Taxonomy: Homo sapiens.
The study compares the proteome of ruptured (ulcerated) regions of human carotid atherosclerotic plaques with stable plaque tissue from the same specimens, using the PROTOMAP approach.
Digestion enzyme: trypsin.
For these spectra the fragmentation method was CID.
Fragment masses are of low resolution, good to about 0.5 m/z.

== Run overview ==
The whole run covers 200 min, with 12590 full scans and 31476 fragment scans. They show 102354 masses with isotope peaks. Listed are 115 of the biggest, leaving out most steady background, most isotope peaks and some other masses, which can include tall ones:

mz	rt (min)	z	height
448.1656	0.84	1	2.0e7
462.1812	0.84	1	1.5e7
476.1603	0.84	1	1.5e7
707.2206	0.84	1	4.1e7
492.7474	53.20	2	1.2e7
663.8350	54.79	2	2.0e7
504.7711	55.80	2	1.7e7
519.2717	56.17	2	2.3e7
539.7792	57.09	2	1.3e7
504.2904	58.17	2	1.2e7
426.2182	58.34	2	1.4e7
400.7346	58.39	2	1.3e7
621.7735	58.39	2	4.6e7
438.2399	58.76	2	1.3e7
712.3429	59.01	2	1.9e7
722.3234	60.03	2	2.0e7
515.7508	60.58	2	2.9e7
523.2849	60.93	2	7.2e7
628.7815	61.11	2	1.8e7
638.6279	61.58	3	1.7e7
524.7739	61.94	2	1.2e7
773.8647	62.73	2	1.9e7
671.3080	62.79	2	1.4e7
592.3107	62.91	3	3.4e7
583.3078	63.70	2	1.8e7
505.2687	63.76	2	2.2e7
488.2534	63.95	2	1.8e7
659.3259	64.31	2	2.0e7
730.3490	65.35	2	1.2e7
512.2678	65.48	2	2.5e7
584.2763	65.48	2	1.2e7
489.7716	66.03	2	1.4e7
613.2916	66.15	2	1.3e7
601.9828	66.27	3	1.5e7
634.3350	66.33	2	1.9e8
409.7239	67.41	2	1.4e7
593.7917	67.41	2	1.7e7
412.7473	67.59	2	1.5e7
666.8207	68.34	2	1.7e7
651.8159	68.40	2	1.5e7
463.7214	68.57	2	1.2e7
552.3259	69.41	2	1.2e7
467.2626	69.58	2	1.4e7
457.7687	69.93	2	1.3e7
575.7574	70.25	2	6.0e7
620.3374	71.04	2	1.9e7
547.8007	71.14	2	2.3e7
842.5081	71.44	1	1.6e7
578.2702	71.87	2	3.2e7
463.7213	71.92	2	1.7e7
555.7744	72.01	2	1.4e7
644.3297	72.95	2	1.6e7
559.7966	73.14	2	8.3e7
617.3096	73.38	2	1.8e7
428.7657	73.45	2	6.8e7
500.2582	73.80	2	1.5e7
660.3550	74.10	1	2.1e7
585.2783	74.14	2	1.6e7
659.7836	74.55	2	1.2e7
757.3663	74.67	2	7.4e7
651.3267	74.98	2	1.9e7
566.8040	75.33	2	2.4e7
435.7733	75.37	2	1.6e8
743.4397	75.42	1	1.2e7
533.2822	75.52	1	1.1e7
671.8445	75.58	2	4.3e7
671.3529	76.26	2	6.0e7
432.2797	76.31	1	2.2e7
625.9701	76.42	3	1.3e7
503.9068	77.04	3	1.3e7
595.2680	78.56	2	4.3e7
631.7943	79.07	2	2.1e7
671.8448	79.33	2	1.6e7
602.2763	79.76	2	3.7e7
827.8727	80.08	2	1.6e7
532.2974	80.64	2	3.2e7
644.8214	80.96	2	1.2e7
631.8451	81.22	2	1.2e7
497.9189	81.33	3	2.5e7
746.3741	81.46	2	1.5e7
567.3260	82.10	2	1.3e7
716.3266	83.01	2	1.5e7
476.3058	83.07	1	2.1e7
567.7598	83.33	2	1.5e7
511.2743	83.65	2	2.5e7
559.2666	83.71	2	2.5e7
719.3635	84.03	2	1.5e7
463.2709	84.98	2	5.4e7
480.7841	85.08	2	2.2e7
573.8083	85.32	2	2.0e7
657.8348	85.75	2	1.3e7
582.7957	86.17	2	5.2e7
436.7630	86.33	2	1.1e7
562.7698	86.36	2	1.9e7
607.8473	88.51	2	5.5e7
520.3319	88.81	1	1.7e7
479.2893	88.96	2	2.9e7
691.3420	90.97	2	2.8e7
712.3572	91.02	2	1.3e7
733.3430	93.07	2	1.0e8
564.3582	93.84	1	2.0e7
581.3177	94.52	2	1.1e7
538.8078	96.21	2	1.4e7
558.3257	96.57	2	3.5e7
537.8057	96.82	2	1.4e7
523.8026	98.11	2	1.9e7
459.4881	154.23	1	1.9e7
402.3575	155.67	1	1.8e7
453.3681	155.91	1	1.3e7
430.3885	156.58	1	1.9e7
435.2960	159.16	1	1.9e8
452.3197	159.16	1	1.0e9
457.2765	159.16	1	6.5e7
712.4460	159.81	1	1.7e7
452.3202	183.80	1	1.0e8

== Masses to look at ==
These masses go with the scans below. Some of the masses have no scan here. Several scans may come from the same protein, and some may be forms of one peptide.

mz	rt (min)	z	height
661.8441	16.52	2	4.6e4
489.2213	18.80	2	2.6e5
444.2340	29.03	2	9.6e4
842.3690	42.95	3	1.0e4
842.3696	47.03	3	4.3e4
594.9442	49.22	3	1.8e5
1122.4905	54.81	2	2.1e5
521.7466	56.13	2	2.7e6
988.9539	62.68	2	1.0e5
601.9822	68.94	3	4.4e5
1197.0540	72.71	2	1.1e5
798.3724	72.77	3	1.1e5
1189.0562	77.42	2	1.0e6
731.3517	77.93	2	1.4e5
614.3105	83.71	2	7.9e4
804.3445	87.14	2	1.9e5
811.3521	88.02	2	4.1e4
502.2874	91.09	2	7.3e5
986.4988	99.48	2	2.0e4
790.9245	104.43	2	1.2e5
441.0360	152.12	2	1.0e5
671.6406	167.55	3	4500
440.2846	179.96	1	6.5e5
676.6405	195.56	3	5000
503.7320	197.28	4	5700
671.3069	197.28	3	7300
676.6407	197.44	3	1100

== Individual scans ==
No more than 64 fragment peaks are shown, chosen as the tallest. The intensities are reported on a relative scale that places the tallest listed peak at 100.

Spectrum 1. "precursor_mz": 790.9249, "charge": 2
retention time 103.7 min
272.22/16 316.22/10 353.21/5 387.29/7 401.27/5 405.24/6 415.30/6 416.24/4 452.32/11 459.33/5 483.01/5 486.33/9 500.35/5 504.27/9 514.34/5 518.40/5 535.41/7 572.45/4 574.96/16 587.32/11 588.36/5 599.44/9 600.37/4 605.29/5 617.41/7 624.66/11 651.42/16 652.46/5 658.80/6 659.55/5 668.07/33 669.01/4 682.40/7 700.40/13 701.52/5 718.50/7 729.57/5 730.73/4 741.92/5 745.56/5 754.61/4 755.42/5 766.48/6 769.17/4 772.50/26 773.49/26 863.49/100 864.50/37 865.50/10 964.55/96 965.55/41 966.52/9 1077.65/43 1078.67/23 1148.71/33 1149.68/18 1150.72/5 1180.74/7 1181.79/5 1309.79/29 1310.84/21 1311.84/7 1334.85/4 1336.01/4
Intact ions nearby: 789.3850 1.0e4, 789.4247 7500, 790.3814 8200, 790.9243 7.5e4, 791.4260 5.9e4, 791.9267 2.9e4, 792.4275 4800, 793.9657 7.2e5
Fragment matches:
y2	272.22
b3-18	316.22
y3	401.27
a4	405.24
b4-18	415.30
b5-18	486.33
b5	504.27
y4	514.34
y10^2+	574.96
b6-18	599.44
b6	617.41
y11^2+	624.66
y5	651.42
y5 13C	652.46
y12^2+	668.07
b7-18	700.40
b7-18 13C	701.52
b7	718.50
y6	766.48
y7	863.49
y7 13C	864.50
y8	964.55
y8 13C	965.55
y9	1077.65
y9 13C	1078.67
y10	1148.71
y10 13C	1149.68
b11	1180.74
b11 13C	1181.79
b12	1309.79
b12 13C	1310.84
y12	1334.85
y12 13C	1336.01
Best hit: VFSVAITPDHLEPR
Match confidence: 0.99
From: Collagen alpha-1(VI) chain (COL6A1, P12109)

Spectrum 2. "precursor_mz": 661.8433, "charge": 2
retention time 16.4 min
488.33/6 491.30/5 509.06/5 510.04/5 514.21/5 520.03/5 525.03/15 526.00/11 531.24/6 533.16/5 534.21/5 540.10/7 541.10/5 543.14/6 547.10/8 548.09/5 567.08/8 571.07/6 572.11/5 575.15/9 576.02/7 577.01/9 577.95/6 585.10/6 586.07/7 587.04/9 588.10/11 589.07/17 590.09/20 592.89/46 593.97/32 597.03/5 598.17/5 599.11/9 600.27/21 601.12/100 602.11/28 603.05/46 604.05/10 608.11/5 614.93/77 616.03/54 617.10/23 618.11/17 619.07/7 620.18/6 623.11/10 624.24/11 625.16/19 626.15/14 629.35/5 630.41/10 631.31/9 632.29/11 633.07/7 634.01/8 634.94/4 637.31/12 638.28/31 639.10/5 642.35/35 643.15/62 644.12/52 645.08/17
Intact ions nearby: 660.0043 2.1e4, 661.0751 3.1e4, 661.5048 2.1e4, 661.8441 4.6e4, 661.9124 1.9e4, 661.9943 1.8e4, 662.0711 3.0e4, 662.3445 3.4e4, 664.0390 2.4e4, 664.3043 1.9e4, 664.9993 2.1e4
Fragment matches: no ion series assigned
Best hit: no peptide assigned

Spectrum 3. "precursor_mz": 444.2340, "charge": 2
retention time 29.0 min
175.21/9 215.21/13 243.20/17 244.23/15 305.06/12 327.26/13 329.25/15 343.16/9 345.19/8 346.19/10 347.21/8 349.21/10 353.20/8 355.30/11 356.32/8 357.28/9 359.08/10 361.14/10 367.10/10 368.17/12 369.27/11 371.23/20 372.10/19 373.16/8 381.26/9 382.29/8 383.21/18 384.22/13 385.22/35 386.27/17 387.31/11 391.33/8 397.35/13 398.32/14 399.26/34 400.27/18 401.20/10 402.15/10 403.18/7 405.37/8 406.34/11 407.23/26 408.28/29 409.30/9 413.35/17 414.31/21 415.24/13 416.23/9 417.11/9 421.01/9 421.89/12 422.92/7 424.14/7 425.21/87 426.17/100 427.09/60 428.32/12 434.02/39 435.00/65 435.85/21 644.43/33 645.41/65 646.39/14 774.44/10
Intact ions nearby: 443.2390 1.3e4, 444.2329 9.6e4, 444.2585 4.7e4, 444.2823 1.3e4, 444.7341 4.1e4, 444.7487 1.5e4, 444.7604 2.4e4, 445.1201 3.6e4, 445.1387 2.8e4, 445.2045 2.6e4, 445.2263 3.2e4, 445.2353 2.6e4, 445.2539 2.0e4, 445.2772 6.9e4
Fragment matches:
y1	175.21
b3-17	355.30
precursor-18^2+	435.00
y5	644.43
Best hit: QN(deam)QDILR
Match confidence: 0.25
Competing matches: QNQ(deam)DILR (confidence 0.10); LENWTPK (confidence 0.10); other (confidence 0.55)
From: Calcium-dependent secretion activator 2 (CADPS2, Q86UW7), if the peptide is right

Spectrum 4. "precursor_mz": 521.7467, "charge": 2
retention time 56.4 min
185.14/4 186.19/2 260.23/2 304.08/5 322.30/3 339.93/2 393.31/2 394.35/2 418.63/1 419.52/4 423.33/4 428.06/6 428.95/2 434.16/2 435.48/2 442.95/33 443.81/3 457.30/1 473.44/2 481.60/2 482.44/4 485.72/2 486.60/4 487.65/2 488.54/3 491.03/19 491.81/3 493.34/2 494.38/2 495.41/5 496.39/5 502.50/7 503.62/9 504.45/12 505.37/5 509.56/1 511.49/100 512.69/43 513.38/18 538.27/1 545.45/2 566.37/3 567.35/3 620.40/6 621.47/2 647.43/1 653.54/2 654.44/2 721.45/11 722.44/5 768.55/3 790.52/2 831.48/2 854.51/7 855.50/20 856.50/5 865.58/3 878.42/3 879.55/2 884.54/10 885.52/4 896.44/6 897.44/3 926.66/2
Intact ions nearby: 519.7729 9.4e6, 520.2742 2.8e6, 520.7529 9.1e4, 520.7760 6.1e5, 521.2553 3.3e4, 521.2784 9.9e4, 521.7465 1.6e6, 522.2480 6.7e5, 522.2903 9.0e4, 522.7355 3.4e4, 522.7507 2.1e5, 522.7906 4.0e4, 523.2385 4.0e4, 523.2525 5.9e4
Fragment matches: no ion series assigned
Best hit: unidentified

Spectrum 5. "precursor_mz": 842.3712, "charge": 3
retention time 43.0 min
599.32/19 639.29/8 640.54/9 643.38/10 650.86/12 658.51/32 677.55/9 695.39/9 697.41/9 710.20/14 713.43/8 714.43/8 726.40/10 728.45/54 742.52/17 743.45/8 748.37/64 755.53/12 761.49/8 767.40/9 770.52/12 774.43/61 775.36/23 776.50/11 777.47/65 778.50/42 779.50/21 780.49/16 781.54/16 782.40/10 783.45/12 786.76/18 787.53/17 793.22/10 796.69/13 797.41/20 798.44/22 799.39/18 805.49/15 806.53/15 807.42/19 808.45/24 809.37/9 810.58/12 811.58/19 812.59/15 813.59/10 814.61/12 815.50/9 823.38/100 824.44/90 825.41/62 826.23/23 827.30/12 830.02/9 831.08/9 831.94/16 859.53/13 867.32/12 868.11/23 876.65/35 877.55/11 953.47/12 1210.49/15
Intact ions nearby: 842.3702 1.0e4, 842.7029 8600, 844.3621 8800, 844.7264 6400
Fragment matches:
b8	639.29
y13^2+	658.51
b17^2+	755.53
b9	767.40
y7	774.43
y7 13C	775.36
y16^2+	786.76
y26^3+	823.38
b20^2+	876.65
b11	953.47
b14	1210.49
Best hit: GDAGPAGP(ox)KGEP(ox)GSP(ox)GENGAP(ox)GQM(ox)GPR
Match confidence: 0.10
Competing matches: GDAGP(ox)AGPKGEP(ox)GSP(ox)GENGAP(ox)GQM(ox)GPR (confidence 0.10); GDAGPAGP(ox)KGEP(ox)GSP(ox)GENGAP(ox)GQMGP(ox)R (confidence 0.05); other (confidence 0.75)
From: Collagen alpha-1(I) chain (COL1A1, P02452), if the peptide is right

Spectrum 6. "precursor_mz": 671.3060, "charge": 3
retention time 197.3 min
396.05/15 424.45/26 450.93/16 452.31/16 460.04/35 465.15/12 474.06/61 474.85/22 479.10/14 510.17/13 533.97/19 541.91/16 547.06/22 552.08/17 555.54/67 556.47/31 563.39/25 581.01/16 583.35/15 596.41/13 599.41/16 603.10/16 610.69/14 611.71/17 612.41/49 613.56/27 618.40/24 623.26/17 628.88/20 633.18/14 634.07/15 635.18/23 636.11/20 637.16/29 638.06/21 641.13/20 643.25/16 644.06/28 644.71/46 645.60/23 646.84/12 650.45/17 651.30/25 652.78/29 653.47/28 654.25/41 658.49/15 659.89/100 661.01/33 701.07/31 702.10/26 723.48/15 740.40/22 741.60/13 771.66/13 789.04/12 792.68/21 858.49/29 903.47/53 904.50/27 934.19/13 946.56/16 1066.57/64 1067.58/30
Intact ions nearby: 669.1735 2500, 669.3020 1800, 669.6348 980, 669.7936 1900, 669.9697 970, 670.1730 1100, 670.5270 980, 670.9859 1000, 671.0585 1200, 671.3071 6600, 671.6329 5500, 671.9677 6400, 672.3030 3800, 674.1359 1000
Fragment matches:
b8^2+	424.45
b9^2+	474.06
y9^2+	533.97
b10^2+	555.54
b5	563.39
y10^2+	583.35
y6	612.41
b11^2+	637.16
b12^2+	701.07
y7-17	723.48
y7	740.40
y7 13C	741.60
y8	903.47
y8 13C	904.50
b9	946.56
y9	1066.57
y9 13C	1067.58
Best hit: C(cam)HAGHLNGVYYQGGTYSK
Match confidence: 0.90
From: Fibrinogen gamma chain (FGG, P02679)

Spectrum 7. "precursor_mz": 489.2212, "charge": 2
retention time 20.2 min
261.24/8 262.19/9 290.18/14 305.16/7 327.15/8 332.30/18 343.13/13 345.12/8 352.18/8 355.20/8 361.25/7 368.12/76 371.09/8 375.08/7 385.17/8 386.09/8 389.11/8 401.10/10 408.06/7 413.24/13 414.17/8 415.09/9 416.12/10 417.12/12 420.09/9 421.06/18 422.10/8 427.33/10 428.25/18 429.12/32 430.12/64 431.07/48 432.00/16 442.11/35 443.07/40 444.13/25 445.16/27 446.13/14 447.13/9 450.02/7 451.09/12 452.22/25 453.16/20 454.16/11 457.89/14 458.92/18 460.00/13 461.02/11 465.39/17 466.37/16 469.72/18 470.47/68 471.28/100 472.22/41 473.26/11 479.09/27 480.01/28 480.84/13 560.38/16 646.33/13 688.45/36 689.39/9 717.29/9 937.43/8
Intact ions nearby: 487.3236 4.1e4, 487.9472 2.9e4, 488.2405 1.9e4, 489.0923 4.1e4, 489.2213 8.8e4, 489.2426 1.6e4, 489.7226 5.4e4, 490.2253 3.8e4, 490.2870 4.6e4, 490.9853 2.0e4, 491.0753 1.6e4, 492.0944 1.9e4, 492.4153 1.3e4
Fragment matches: no ion series assigned
Best hit: no reliable match

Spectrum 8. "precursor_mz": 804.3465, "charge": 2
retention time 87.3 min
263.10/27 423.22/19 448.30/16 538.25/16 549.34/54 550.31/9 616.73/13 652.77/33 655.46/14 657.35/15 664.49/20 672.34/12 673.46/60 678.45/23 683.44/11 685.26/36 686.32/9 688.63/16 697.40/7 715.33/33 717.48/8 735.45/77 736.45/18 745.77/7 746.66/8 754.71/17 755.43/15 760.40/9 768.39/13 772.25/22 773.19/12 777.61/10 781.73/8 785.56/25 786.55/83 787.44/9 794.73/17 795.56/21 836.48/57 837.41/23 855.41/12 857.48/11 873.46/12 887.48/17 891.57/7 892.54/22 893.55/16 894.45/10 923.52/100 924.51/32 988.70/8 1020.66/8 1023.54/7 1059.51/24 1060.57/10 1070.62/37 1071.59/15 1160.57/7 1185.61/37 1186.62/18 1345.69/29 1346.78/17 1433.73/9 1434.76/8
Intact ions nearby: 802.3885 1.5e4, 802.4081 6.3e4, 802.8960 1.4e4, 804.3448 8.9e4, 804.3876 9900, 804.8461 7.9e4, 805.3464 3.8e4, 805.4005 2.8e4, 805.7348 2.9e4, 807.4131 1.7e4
Fragment matches:
b2	263.10
b3	423.22
y3	448.30
b4	538.25
y4	549.34
y4 13C	550.31
a5	657.35
y11-18^2+	664.49
y11^2+	673.46
y5	678.45
b5	685.26
b5 13C	686.32
y6	735.45
y6 13C	736.45
y12-18^2+	745.77
b6	772.25
b6 13C	773.19
precursor-18^2+	795.56
y7	836.48
y7 13C	837.41
b7-18	855.41
b7	873.46
y8	923.52
y8 13C	924.51
b9	1059.51
b9 13C	1060.57
y9	1070.62
y9 13C	1071.59
b10	1160.57
y10	1185.61
y10 13C	1186.62
y11	1345.69
y11 13C	1346.78
b12	1433.73
b12 13C	1434.76
Best hit: VYC(cam)DFSTGETC(cam)IR
Match confidence: 0.99
From: Collagen alpha-2(I) chain (COL1A2, P08123)

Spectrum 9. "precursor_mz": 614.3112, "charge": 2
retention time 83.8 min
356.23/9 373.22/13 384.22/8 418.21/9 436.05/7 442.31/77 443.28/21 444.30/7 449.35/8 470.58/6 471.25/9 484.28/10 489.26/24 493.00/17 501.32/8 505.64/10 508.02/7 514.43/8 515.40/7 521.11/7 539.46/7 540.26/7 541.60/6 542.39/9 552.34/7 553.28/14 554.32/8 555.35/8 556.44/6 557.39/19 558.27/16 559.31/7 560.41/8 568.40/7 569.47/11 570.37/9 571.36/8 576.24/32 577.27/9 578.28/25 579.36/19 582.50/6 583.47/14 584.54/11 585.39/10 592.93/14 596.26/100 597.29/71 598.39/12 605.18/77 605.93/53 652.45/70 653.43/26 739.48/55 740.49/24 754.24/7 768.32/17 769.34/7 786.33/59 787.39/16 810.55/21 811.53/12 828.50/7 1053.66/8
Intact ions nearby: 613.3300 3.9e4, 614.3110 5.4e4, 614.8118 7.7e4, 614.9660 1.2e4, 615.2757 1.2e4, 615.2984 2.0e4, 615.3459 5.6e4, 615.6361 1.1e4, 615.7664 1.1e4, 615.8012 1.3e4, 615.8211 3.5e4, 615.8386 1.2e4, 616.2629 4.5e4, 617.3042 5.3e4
Fragment matches:
b4	418.21
y4	442.31
y4 13C	443.28
b5-18	471.25
b5	489.26
y5	555.35
y10^2+	557.39
b6	576.24
b6 13C	577.27
precursor-18^2+	605.18
y6	652.45
y6 13C	653.43
y7	739.48
y7 13C	740.49
b8-18	768.32
b8-18 13C	769.34
b8	786.33
b8 13C	787.39
y8	810.55
y8 13C	811.53
b11	1053.66
Best hit: GGE(me)C(cam)ASPLPGLR
Match confidence: 0.90
From: Latent-transforming growth factor beta-binding protein 4 (LTBP4, Q8N2S1)

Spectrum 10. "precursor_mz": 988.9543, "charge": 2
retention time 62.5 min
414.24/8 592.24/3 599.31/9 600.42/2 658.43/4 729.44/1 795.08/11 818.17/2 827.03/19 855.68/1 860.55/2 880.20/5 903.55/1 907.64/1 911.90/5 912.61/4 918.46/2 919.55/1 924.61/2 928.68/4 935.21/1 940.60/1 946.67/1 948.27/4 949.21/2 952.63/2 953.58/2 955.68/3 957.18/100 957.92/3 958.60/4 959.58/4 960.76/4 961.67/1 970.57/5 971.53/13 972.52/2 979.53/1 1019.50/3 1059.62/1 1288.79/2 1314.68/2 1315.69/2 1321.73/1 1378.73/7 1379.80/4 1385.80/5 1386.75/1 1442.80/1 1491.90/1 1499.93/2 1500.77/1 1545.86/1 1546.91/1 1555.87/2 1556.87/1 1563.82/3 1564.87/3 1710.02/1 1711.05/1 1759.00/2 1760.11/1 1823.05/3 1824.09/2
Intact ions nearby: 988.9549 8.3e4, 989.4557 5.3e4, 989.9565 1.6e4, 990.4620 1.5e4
Fragment matches:
y4	414.24
b7	592.24
y6	599.31
y6 13C	600.42
y17-18^2+	818.17
y17^2+	827.03
y19^2+	911.90
y9	918.46
y9 13C	919.55
b11	958.60
y10	1019.50
b15	1378.73
b15 13C	1379.80
y14	1385.80
y14 13C	1386.75
b17	1563.82
b17 13C	1564.87
y19	1823.05
y19 13C	1824.09
Best hit: GPP(ox)GPP(ox)GPP(ox)GVTGM(ox)DGQP(ox)GPK
Match confidence: 0.65
Competing matches: other (confidence 0.35)
From: Collagen alpha-1(V) chain (COL5A1, P20908), if the peptide is right

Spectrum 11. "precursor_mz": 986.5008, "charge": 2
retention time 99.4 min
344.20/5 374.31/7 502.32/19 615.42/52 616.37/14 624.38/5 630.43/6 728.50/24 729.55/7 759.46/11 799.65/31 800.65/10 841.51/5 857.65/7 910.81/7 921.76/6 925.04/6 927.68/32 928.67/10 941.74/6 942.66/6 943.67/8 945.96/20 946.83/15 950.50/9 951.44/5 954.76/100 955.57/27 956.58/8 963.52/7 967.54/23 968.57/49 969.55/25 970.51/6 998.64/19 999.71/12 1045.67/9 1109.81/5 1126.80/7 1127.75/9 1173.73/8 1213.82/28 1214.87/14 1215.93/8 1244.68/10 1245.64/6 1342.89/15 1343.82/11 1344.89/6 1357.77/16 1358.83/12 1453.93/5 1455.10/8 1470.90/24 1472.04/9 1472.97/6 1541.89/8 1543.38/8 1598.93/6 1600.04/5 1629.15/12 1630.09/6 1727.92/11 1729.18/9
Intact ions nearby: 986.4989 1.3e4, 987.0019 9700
Fragment matches:
b3	344.20
y3	374.31
b5 or y4	502.32
y5	615.42
y5 13C	616.37
b6	630.43
y6	728.50
y6 13C	729.55
b7	759.46
y7	799.65
y7 13C	800.65
y8-17	910.81
y8	927.68
y8 13C	928.67
y9	998.64
y9 13C	999.71
b10	1045.67
y10-17	1109.81
y10	1126.80
b11	1173.73
y11	1213.82
y11 13C	1214.87
b12	1244.68
b12 13C	1245.64
y12	1342.89
y12 13C	1343.82
b13	1357.77
b13 13C	1358.83
y13 or b14	1470.90
y14	1541.89
b15	1598.93
b15 13C	1600.04
y15	1629.15
y15 13C	1630.09
y16	1727.92
Best hit: PM(ox)VSAQESQAQAILQQAR
Match confidence: 0.65
Competing matches: P(ox)MVSAQESQAQAILQQAR (confidence 0.35)
From: Collagen alpha-1(V) chain (COL5A1, P20908)

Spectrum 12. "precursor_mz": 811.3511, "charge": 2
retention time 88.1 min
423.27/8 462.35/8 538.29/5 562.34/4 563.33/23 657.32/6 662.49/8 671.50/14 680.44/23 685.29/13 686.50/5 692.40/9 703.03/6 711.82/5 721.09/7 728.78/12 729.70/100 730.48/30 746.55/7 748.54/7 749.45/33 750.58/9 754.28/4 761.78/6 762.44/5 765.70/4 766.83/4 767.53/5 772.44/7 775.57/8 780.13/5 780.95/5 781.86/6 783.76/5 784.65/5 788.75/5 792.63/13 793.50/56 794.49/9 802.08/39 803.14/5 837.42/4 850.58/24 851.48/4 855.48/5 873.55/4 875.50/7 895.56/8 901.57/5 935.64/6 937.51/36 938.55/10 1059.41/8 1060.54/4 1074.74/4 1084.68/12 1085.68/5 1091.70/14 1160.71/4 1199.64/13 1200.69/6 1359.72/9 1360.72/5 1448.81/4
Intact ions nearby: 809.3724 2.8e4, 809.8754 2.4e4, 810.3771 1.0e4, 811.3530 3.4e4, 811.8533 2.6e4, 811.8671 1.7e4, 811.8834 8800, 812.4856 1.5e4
Against scan 8, this peptide measures about 14.01 Da heavier. The peaks in common include that scan's b3, b4, b5, b6, b7 and b9. Shifted by that mass: scan 8's y3 to 462.35, y4 to 563.33, y5 to 692.40, y6 to 749.45, y7 to 850.58.
Fragment matches:
b3	423.27
y3	462.35
b4	538.29
y4	563.33
a5	657.32
y11-18^2+	671.50
y11^2+	680.44
b5	685.29
y5	692.40
y6	749.45
y6 13C	750.58
b6-18	754.28
b6	772.44
precursor-18^2+	802.08
y7	850.58
y7 13C	851.48
b7-18	855.48
b7	873.55
y8	937.51
y8 13C	938.55
b9	1059.41
b9 13C	1060.54
y9	1084.68
y9 13C	1085.68
y10	1199.64
y10 13C	1200.69
y11	1359.72
y11 13C	1360.72
Best hit: VYC(cam)DFSTGETC(pam)IR
Match confidence: 0.70
Competing matches: other (confidence 0.30)
From: Collagen alpha-2(I) chain (COL1A2, P08123), if the peptide is right

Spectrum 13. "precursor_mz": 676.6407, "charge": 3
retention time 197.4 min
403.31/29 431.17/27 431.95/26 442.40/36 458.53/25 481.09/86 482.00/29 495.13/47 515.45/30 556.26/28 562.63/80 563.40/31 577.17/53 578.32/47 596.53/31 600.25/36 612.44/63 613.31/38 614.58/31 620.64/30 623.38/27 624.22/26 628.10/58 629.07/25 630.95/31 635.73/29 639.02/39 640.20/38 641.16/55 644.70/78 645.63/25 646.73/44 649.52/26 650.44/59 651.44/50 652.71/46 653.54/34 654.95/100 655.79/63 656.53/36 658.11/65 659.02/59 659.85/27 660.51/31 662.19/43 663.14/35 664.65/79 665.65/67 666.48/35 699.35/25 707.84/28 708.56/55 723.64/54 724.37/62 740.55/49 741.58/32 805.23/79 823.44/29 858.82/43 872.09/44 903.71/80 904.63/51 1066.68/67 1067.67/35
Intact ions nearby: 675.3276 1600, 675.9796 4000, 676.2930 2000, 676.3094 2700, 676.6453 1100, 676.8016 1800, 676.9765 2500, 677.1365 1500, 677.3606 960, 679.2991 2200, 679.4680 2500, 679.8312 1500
Fragment matches:
y6	612.44
y7	740.55
y8	903.71
y8 13C	904.63
y9	1066.68
y9 13C	1067.67
Best hit: C(cam)HAGH(ox)LNGVYYQGGTYSK
Match confidence: 0.20
Competing matches: C(cam)H(ox)AGHLNGVYYQGGTYSK (confidence 0.20); other (confidence 0.60)
From: Fibrinogen gamma chain (FGG, P02679), if the peptide is right

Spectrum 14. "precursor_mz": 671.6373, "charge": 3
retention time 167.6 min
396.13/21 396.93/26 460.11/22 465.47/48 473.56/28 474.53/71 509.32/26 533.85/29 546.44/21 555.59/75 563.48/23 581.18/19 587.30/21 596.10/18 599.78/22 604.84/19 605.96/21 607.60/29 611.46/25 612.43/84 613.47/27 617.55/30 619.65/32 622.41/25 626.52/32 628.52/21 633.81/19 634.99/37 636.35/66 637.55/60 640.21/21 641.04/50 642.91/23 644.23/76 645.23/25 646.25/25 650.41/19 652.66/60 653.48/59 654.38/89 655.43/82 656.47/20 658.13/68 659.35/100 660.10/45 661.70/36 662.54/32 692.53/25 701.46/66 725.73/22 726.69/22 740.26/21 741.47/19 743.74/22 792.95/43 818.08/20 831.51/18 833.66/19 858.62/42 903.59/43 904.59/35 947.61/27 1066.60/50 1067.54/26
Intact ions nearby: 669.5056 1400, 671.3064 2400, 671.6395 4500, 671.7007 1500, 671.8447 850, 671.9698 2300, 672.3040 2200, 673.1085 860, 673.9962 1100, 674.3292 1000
Compared with scan 6, this peptide measures about 0.99 Da heavier. The peaks in common include scan 6's b5, b9^2+, b12^2+, y6, y8, y9 and y9^2+.
Fragment matches:
b9^2+	474.53
y9^2+	533.85
y5	555.59
b5	563.48
y6	612.43
y6 13C	613.47
b11-18^2+	628.52
b12-18^2+	692.53
b12^2+	701.46
b8-17	831.51
y16^2+	858.62
y8	903.59
b9	947.61
y9	1066.60
y9 13C	1067.54
Best hit: C(cam)HAGHLN(deam)GVYYQGGTYSK
Match confidence: 0.98
From: Fibrinogen gamma chain (FGG, P02679)

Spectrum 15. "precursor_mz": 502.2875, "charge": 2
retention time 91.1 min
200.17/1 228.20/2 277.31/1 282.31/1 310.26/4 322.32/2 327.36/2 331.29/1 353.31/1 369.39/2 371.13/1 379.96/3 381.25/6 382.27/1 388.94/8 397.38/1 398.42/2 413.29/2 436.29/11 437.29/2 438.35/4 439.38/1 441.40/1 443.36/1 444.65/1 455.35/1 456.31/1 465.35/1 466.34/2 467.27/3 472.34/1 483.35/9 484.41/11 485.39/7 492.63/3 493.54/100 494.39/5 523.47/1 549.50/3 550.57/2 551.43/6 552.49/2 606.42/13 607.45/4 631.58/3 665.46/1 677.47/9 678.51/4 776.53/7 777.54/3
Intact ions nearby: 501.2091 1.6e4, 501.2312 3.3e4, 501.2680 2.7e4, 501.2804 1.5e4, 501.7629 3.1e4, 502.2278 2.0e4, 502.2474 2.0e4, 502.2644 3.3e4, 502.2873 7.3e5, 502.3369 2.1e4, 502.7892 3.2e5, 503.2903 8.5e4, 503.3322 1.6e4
Fragment matches:
b3-17	310.26
b4-17	381.25
b4-17 13C	382.27
y7^2+	388.94
y3	436.29
precursor-18^2+	493.54
y4	549.50
b6-17	551.43
b6-17 13C	552.49
y5	606.42
y5 13C	607.45
y6	677.47
y6 13C	678.51
y7	776.53
y7 13C	777.54
Best hit: QVVAGLNFR
Match confidence: 0.99
From: Kininogen-1 (KNG1, P01042)

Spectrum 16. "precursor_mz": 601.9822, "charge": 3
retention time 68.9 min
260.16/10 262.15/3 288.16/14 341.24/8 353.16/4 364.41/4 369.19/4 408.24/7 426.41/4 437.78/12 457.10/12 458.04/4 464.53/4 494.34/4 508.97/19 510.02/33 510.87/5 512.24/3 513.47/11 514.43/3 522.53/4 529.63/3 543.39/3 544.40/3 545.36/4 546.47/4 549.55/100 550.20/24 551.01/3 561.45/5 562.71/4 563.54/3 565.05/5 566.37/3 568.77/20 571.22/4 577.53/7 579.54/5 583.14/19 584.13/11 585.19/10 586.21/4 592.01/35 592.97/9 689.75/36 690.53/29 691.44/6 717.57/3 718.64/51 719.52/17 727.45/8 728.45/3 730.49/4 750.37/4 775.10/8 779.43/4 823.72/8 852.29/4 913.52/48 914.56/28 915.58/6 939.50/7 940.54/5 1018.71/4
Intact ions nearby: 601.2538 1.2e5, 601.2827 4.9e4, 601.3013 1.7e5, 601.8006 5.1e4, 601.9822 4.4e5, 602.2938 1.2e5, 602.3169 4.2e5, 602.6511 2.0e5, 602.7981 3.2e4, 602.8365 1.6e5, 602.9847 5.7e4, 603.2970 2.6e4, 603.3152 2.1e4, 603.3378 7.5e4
Fragment matches:
y2	288.16
a4	341.24
b4	369.19
b5-18	408.24
b5	426.41
b10-18^2+	437.78
y9^2+	457.10
y10^2+	513.47
y12^2+	577.53
y14^2+	689.75
y15^2+	718.64
y7	727.45
y7 13C	728.45
b16^2+	730.49
y16^2+	775.10
b9	779.43
Best hit: TGPIGPQGAP(ox)GKP(ox)GPDGLR
Match confidence: 0.70
Competing matches: other (confidence 0.30)
From: Collagen alpha-1(V) chain (COL5A1, P20908), if the peptide is right

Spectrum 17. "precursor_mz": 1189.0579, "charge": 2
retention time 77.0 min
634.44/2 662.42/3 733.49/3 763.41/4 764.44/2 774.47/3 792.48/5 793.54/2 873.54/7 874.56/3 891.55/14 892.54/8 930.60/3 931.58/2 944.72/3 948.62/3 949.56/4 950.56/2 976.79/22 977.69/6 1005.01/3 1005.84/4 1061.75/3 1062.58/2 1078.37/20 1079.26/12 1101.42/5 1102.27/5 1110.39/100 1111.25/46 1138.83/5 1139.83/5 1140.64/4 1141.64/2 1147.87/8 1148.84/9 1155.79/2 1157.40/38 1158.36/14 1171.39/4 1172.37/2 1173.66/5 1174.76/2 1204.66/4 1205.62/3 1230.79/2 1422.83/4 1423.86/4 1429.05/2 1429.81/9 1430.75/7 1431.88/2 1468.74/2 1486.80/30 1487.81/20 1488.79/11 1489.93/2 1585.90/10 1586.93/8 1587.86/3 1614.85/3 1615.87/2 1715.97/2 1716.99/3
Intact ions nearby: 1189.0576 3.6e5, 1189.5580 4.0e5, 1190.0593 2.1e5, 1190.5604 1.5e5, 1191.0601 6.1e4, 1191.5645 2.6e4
Fragment matches:
y6	662.42
y7	763.41
b9-18	774.47
b9	792.48
b9 13C	793.54
b10-18	873.54
b10	891.55
y8	892.54
b11-18	930.60
b11	948.62
y9	949.56
y9 13C	950.56
y20^2+	976.79
y22^2+	1061.75
y23^2+	1110.39
y24^2+	1138.83
b13-18	1155.79
b13	1173.66
b13 13C	1174.76
y12	1204.66
y12 13C	1205.62
b14	1230.79
y14	1429.81
y14 13C	1430.75
y15	1486.80
y15 13C	1487.81
y16	1585.90
b18	1614.85
b18 13C	1615.87
b19	1715.97
b19 13C	1716.99
Best hit: TGPP(ox)GPP(ox)GVVGPQGPTGETGPM(ox)GER
Match confidence: 0.45
Competing matches: TGPP(ox)GPP(ox)GVVGPQGPTGETGP(ox)MGER (confidence 0.20); other (confidence 0.35)
From: Collagen alpha-1(V) chain (COL5A1, P20908), if the peptide is right

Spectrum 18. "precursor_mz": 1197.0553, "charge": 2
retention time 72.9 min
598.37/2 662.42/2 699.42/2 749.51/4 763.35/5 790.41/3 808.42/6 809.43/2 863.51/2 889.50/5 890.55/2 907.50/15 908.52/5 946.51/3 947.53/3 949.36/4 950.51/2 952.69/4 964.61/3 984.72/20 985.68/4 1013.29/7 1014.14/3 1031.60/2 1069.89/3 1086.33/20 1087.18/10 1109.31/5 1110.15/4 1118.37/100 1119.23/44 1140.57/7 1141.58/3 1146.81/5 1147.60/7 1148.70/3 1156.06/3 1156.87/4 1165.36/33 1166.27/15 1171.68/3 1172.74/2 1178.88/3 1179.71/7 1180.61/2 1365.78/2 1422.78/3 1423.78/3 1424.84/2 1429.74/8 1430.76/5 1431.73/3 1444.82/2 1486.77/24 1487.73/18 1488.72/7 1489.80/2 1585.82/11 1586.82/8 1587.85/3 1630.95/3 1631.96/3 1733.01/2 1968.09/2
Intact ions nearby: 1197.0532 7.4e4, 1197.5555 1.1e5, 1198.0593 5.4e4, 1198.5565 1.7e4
Fragment matches:
y6	662.42
y7	763.35
b9-18	790.41
b9	808.42
b9 13C	809.43
b10-18	889.50
b10	907.50
b10 13C	908.52
b11-18	946.51
y9	949.36
y9 13C	950.51
b11	964.61
y20^2+	984.72
y21^2+	1013.29
y23^2+	1118.37
y24^2+	1146.81
y11	1147.60
y11 13C	1148.70
b13-18	1171.68
y14	1429.74
y14 13C	1430.76
b16	1444.82
y15	1486.77
y15 13C	1487.73
y16	1585.82
y16 13C	1586.82
b18	1630.95
b18 13C	1631.96
Best hit: TGPP(ox)GP(ox)P(ox)GVVGPQGPTGETGPM(ox)GER
Match confidence: 0.25
Competing matches: TGPP(ox)GP(ox)P(ox)GVVGPQGPTGETGP(ox)MGER (confidence 0.10); other (confidence 0.65)
From: Collagen alpha-1(V) chain (COL5A1, P20908), if the peptide is right

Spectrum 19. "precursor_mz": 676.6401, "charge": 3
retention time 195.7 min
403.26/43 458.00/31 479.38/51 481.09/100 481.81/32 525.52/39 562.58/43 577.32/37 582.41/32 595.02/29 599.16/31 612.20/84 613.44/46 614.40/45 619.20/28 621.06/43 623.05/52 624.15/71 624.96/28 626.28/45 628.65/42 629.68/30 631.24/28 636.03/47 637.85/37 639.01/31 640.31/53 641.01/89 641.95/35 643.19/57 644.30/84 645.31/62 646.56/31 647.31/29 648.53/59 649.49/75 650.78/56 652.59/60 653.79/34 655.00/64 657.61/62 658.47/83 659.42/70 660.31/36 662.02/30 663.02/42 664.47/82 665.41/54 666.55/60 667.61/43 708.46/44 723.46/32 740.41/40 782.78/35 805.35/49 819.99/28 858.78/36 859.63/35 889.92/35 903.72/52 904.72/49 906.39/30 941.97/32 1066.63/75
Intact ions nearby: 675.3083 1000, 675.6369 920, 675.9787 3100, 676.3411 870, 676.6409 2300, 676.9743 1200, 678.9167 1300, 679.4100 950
Fragment matches:
b9^2+	481.81
y11^2+ or y6	612.20
y7	740.41
y8	903.72
y9	1066.63
Best hit: C(cam)HAGH(ox)LNGVYYQGGTYSK
Match confidence: 0.20
Competing matches: C(cam)H(ox)AGHLNGVYYQGGTYSK (confidence 0.15); other (confidence 0.65)
From: Fibrinogen gamma chain (FGG, P02679), if the peptide is right

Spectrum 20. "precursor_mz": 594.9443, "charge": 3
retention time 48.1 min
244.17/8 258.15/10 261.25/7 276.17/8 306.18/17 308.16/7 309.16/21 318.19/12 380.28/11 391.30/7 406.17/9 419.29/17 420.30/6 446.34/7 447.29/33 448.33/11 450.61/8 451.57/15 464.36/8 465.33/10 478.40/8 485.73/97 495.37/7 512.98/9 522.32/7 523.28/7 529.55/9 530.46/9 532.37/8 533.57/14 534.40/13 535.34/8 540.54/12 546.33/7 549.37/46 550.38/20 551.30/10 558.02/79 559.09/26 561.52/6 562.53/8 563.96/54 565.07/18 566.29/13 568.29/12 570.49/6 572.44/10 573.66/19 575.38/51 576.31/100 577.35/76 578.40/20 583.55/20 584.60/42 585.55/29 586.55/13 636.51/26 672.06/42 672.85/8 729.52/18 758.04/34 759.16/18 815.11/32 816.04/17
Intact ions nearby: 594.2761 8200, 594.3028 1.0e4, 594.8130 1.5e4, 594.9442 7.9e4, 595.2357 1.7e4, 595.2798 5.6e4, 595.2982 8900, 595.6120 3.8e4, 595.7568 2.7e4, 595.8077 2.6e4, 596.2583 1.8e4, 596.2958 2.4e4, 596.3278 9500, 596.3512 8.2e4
Fragment matches:
b4-18	308.16
b4-17	309.16
b11^2+	512.98
y17^3+	576.31
y12^2+	636.51
y13^2+	672.06
y14^2+	729.52
y15^2+	758.04
y16^2+	815.11
Best hit: GPNGDAGRP(ox)GEP(ox)GLM(ox)GPR
Match confidence: 0.35
Competing matches: GPNGDAGRP(ox)GEP(ox)GLMGP(ox)R (confidence 0.05); other (confidence 0.60)
From: Collagen alpha-2(I) chain (COL1A2, P08123), if the peptide is right

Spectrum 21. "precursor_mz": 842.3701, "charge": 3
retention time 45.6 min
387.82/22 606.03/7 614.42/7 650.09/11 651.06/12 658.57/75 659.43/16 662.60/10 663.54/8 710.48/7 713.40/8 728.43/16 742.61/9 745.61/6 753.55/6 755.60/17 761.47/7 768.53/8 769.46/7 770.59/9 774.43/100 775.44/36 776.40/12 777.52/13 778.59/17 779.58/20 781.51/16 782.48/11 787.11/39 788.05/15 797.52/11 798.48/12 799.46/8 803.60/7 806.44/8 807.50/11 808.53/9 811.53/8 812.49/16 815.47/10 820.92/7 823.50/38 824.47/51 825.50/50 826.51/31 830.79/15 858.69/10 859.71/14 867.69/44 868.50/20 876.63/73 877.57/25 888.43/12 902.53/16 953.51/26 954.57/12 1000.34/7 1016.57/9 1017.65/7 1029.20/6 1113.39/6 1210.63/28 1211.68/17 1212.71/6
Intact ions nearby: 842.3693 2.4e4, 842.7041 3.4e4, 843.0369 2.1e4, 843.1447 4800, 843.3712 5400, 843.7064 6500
Fragment matches:
y7^2+	387.82
b14^2+	606.03
y13^2+	658.57
b15^2+	662.60
y23^3+	742.61
b17^2+	755.60
y24^3+	761.47
y7	774.43
y7 13C	775.44
y16^2+	787.11
b18-18^2+	803.60
b10-18	806.44
b18^2+	812.49
y26^3+	823.50
b10	824.47
b20-18^2+	867.69
b20^2+	876.63
y9	902.53
b11	953.51
b11 13C	954.57
y10	1016.57
y10 13C	1017.65
y21^2+	1029.20
y23^2+	1113.39
b14	1210.63
b14 13C	1211.68
Best hit: GDAGPAGP(ox)KGEP(ox)GSP(ox)GENGAP(ox)GQM(ox)GPR
Match confidence: 0.20
Competing matches: GDAGPAGP(ox)KGEP(ox)GSP(ox)GENGAP(ox)GQMGP(ox)R (confidence 0.10); other (confidence 0.70)
From: Collagen alpha-1(I) chain (COL1A1, P02452), if the peptide is right

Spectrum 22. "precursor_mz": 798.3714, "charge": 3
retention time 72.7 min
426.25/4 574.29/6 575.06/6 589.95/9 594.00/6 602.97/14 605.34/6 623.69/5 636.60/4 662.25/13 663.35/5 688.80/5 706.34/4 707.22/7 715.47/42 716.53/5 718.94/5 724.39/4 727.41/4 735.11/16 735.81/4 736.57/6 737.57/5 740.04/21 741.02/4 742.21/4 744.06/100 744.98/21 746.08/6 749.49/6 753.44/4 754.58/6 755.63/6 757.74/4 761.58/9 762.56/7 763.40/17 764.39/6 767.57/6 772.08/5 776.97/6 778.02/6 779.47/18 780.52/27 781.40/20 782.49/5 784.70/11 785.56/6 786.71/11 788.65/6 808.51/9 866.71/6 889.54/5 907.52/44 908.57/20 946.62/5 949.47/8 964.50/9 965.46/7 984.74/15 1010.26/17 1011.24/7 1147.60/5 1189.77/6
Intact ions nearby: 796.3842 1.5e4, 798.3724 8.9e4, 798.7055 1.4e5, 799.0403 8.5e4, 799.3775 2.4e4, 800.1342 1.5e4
Fragment matches:
b5	426.25
y12^2+	602.97
y5	605.34
y6	662.25
y14^2+	715.47
y15-18^2+	735.11
y15^2+	744.06
y7	763.40
y7 13C	764.39
a9	780.52
b9	808.51
b10-18	889.54
b10	907.52
b10 13C	908.57
b11-18	946.62
y9	949.47
b11	964.50
b11 13C	965.46
y20^2+	984.74
y11	1147.60
b13	1189.77
Best hit: TGPP(ox)GP(ox)P(ox)GVVGPQGPTGETGPM(ox)GER
Match confidence: 0.20
Competing matches: TGPP(ox)GP(ox)P(ox)GVVGPQGPTGETGP(ox)MGER (confidence 0.10); other (confidence 0.70)
From: Collagen alpha-1(V) chain (COL5A1, P20908), if the peptide is right

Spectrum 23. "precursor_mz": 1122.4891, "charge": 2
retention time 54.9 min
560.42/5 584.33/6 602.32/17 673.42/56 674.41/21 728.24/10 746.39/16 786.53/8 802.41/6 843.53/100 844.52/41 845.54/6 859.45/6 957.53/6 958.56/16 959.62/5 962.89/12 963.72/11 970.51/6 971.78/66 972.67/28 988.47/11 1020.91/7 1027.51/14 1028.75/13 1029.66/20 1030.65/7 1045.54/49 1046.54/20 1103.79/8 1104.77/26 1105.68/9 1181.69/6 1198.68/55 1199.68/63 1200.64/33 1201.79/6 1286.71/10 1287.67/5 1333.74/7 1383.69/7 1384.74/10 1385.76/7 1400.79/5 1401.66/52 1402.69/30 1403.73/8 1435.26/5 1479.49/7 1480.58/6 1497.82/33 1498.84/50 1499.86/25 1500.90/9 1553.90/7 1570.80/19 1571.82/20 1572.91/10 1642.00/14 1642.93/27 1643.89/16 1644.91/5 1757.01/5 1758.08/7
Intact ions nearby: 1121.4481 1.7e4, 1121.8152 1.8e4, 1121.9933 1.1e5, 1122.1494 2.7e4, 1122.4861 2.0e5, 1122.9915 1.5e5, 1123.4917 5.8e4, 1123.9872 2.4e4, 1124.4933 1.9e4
Fragment matches: no ion series assigned
Best hit: no reliable match

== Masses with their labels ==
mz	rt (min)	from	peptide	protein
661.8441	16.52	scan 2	unknown	-
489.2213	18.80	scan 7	unknown	-
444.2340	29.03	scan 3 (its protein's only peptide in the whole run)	QN(deam)QDILR (only a guess)	CADPS2, if the peptide is right (rests on one peptide)
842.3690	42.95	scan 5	GDAGPAGP(ox)KGEP(ox)GSP(ox)GENGAP(ox)GQM(ox)GPR (only a guess)	COL1A1, if the peptide is right
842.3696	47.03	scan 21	GDAGPAGP(ox)KGEP(ox)GSP(ox)GENGAP(ox)GQM(ox)GPR (only a guess)	COL1A1, if the peptide is right
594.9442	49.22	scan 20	GPNGDAGRP(ox)GEP(ox)GLM(ox)GPR (only a guess)	COL1A2, if the peptide is right
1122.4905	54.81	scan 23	unknown	-
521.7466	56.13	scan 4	unknown	-
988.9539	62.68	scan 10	GPP(ox)GPP(ox)GPP(ox)GVTGM(ox)DGQP(ox)GPK (uncertain)	COL5A1, if the peptide is right
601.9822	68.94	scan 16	TGPIGPQGAP(ox)GKP(ox)GPDGLR (uncertain)	COL5A1, if the peptide is right
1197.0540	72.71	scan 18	TGPP(ox)GP(ox)P(ox)GVVGPQGPTGETGPM(ox)GER (only a guess)	COL5A1, if the peptide is right
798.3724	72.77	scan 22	TGPP(ox)GP(ox)P(ox)GVVGPQGPTGETGPM(ox)GER (only a guess)	COL5A1, if the peptide is right
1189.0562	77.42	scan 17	TGPP(ox)GPP(ox)GVVGPQGPTGETGPM(ox)GER (only a guess)	COL5A1, if the peptide is right
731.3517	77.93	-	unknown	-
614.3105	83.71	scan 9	GGE(me)C(cam)ASPLPGLR	LTBP4
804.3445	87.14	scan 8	VYC(cam)DFSTGETC(cam)IR	COL1A2
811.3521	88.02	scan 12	VYC(cam)DFSTGETC(pam)IR (uncertain)	COL1A2, if the peptide is right
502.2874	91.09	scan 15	QVVAGLNFR	KNG1
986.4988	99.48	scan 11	PM(ox)VSAQESQAQAILQQAR (site uncertain)	COL5A1
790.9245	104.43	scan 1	VFSVAITPDHLEPR	COL6A1
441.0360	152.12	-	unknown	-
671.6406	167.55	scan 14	C(cam)HAGHLN(deam)GVYYQGGTYSK	FGG
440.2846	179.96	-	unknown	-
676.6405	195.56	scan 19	C(cam)HAGH(ox)LNGVYYQGGTYSK (only a guess)	FGG, if the peptide is right
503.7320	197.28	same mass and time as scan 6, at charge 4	C(cam)HAGHLNGVYYQGGTYSK	FGG
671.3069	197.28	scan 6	C(cam)HAGHLNGVYYQGGTYSK	FGG
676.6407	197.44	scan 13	C(cam)HAGH(ox)LNGVYYQGGTYSK (only a guess)	FGG, if the peptide is right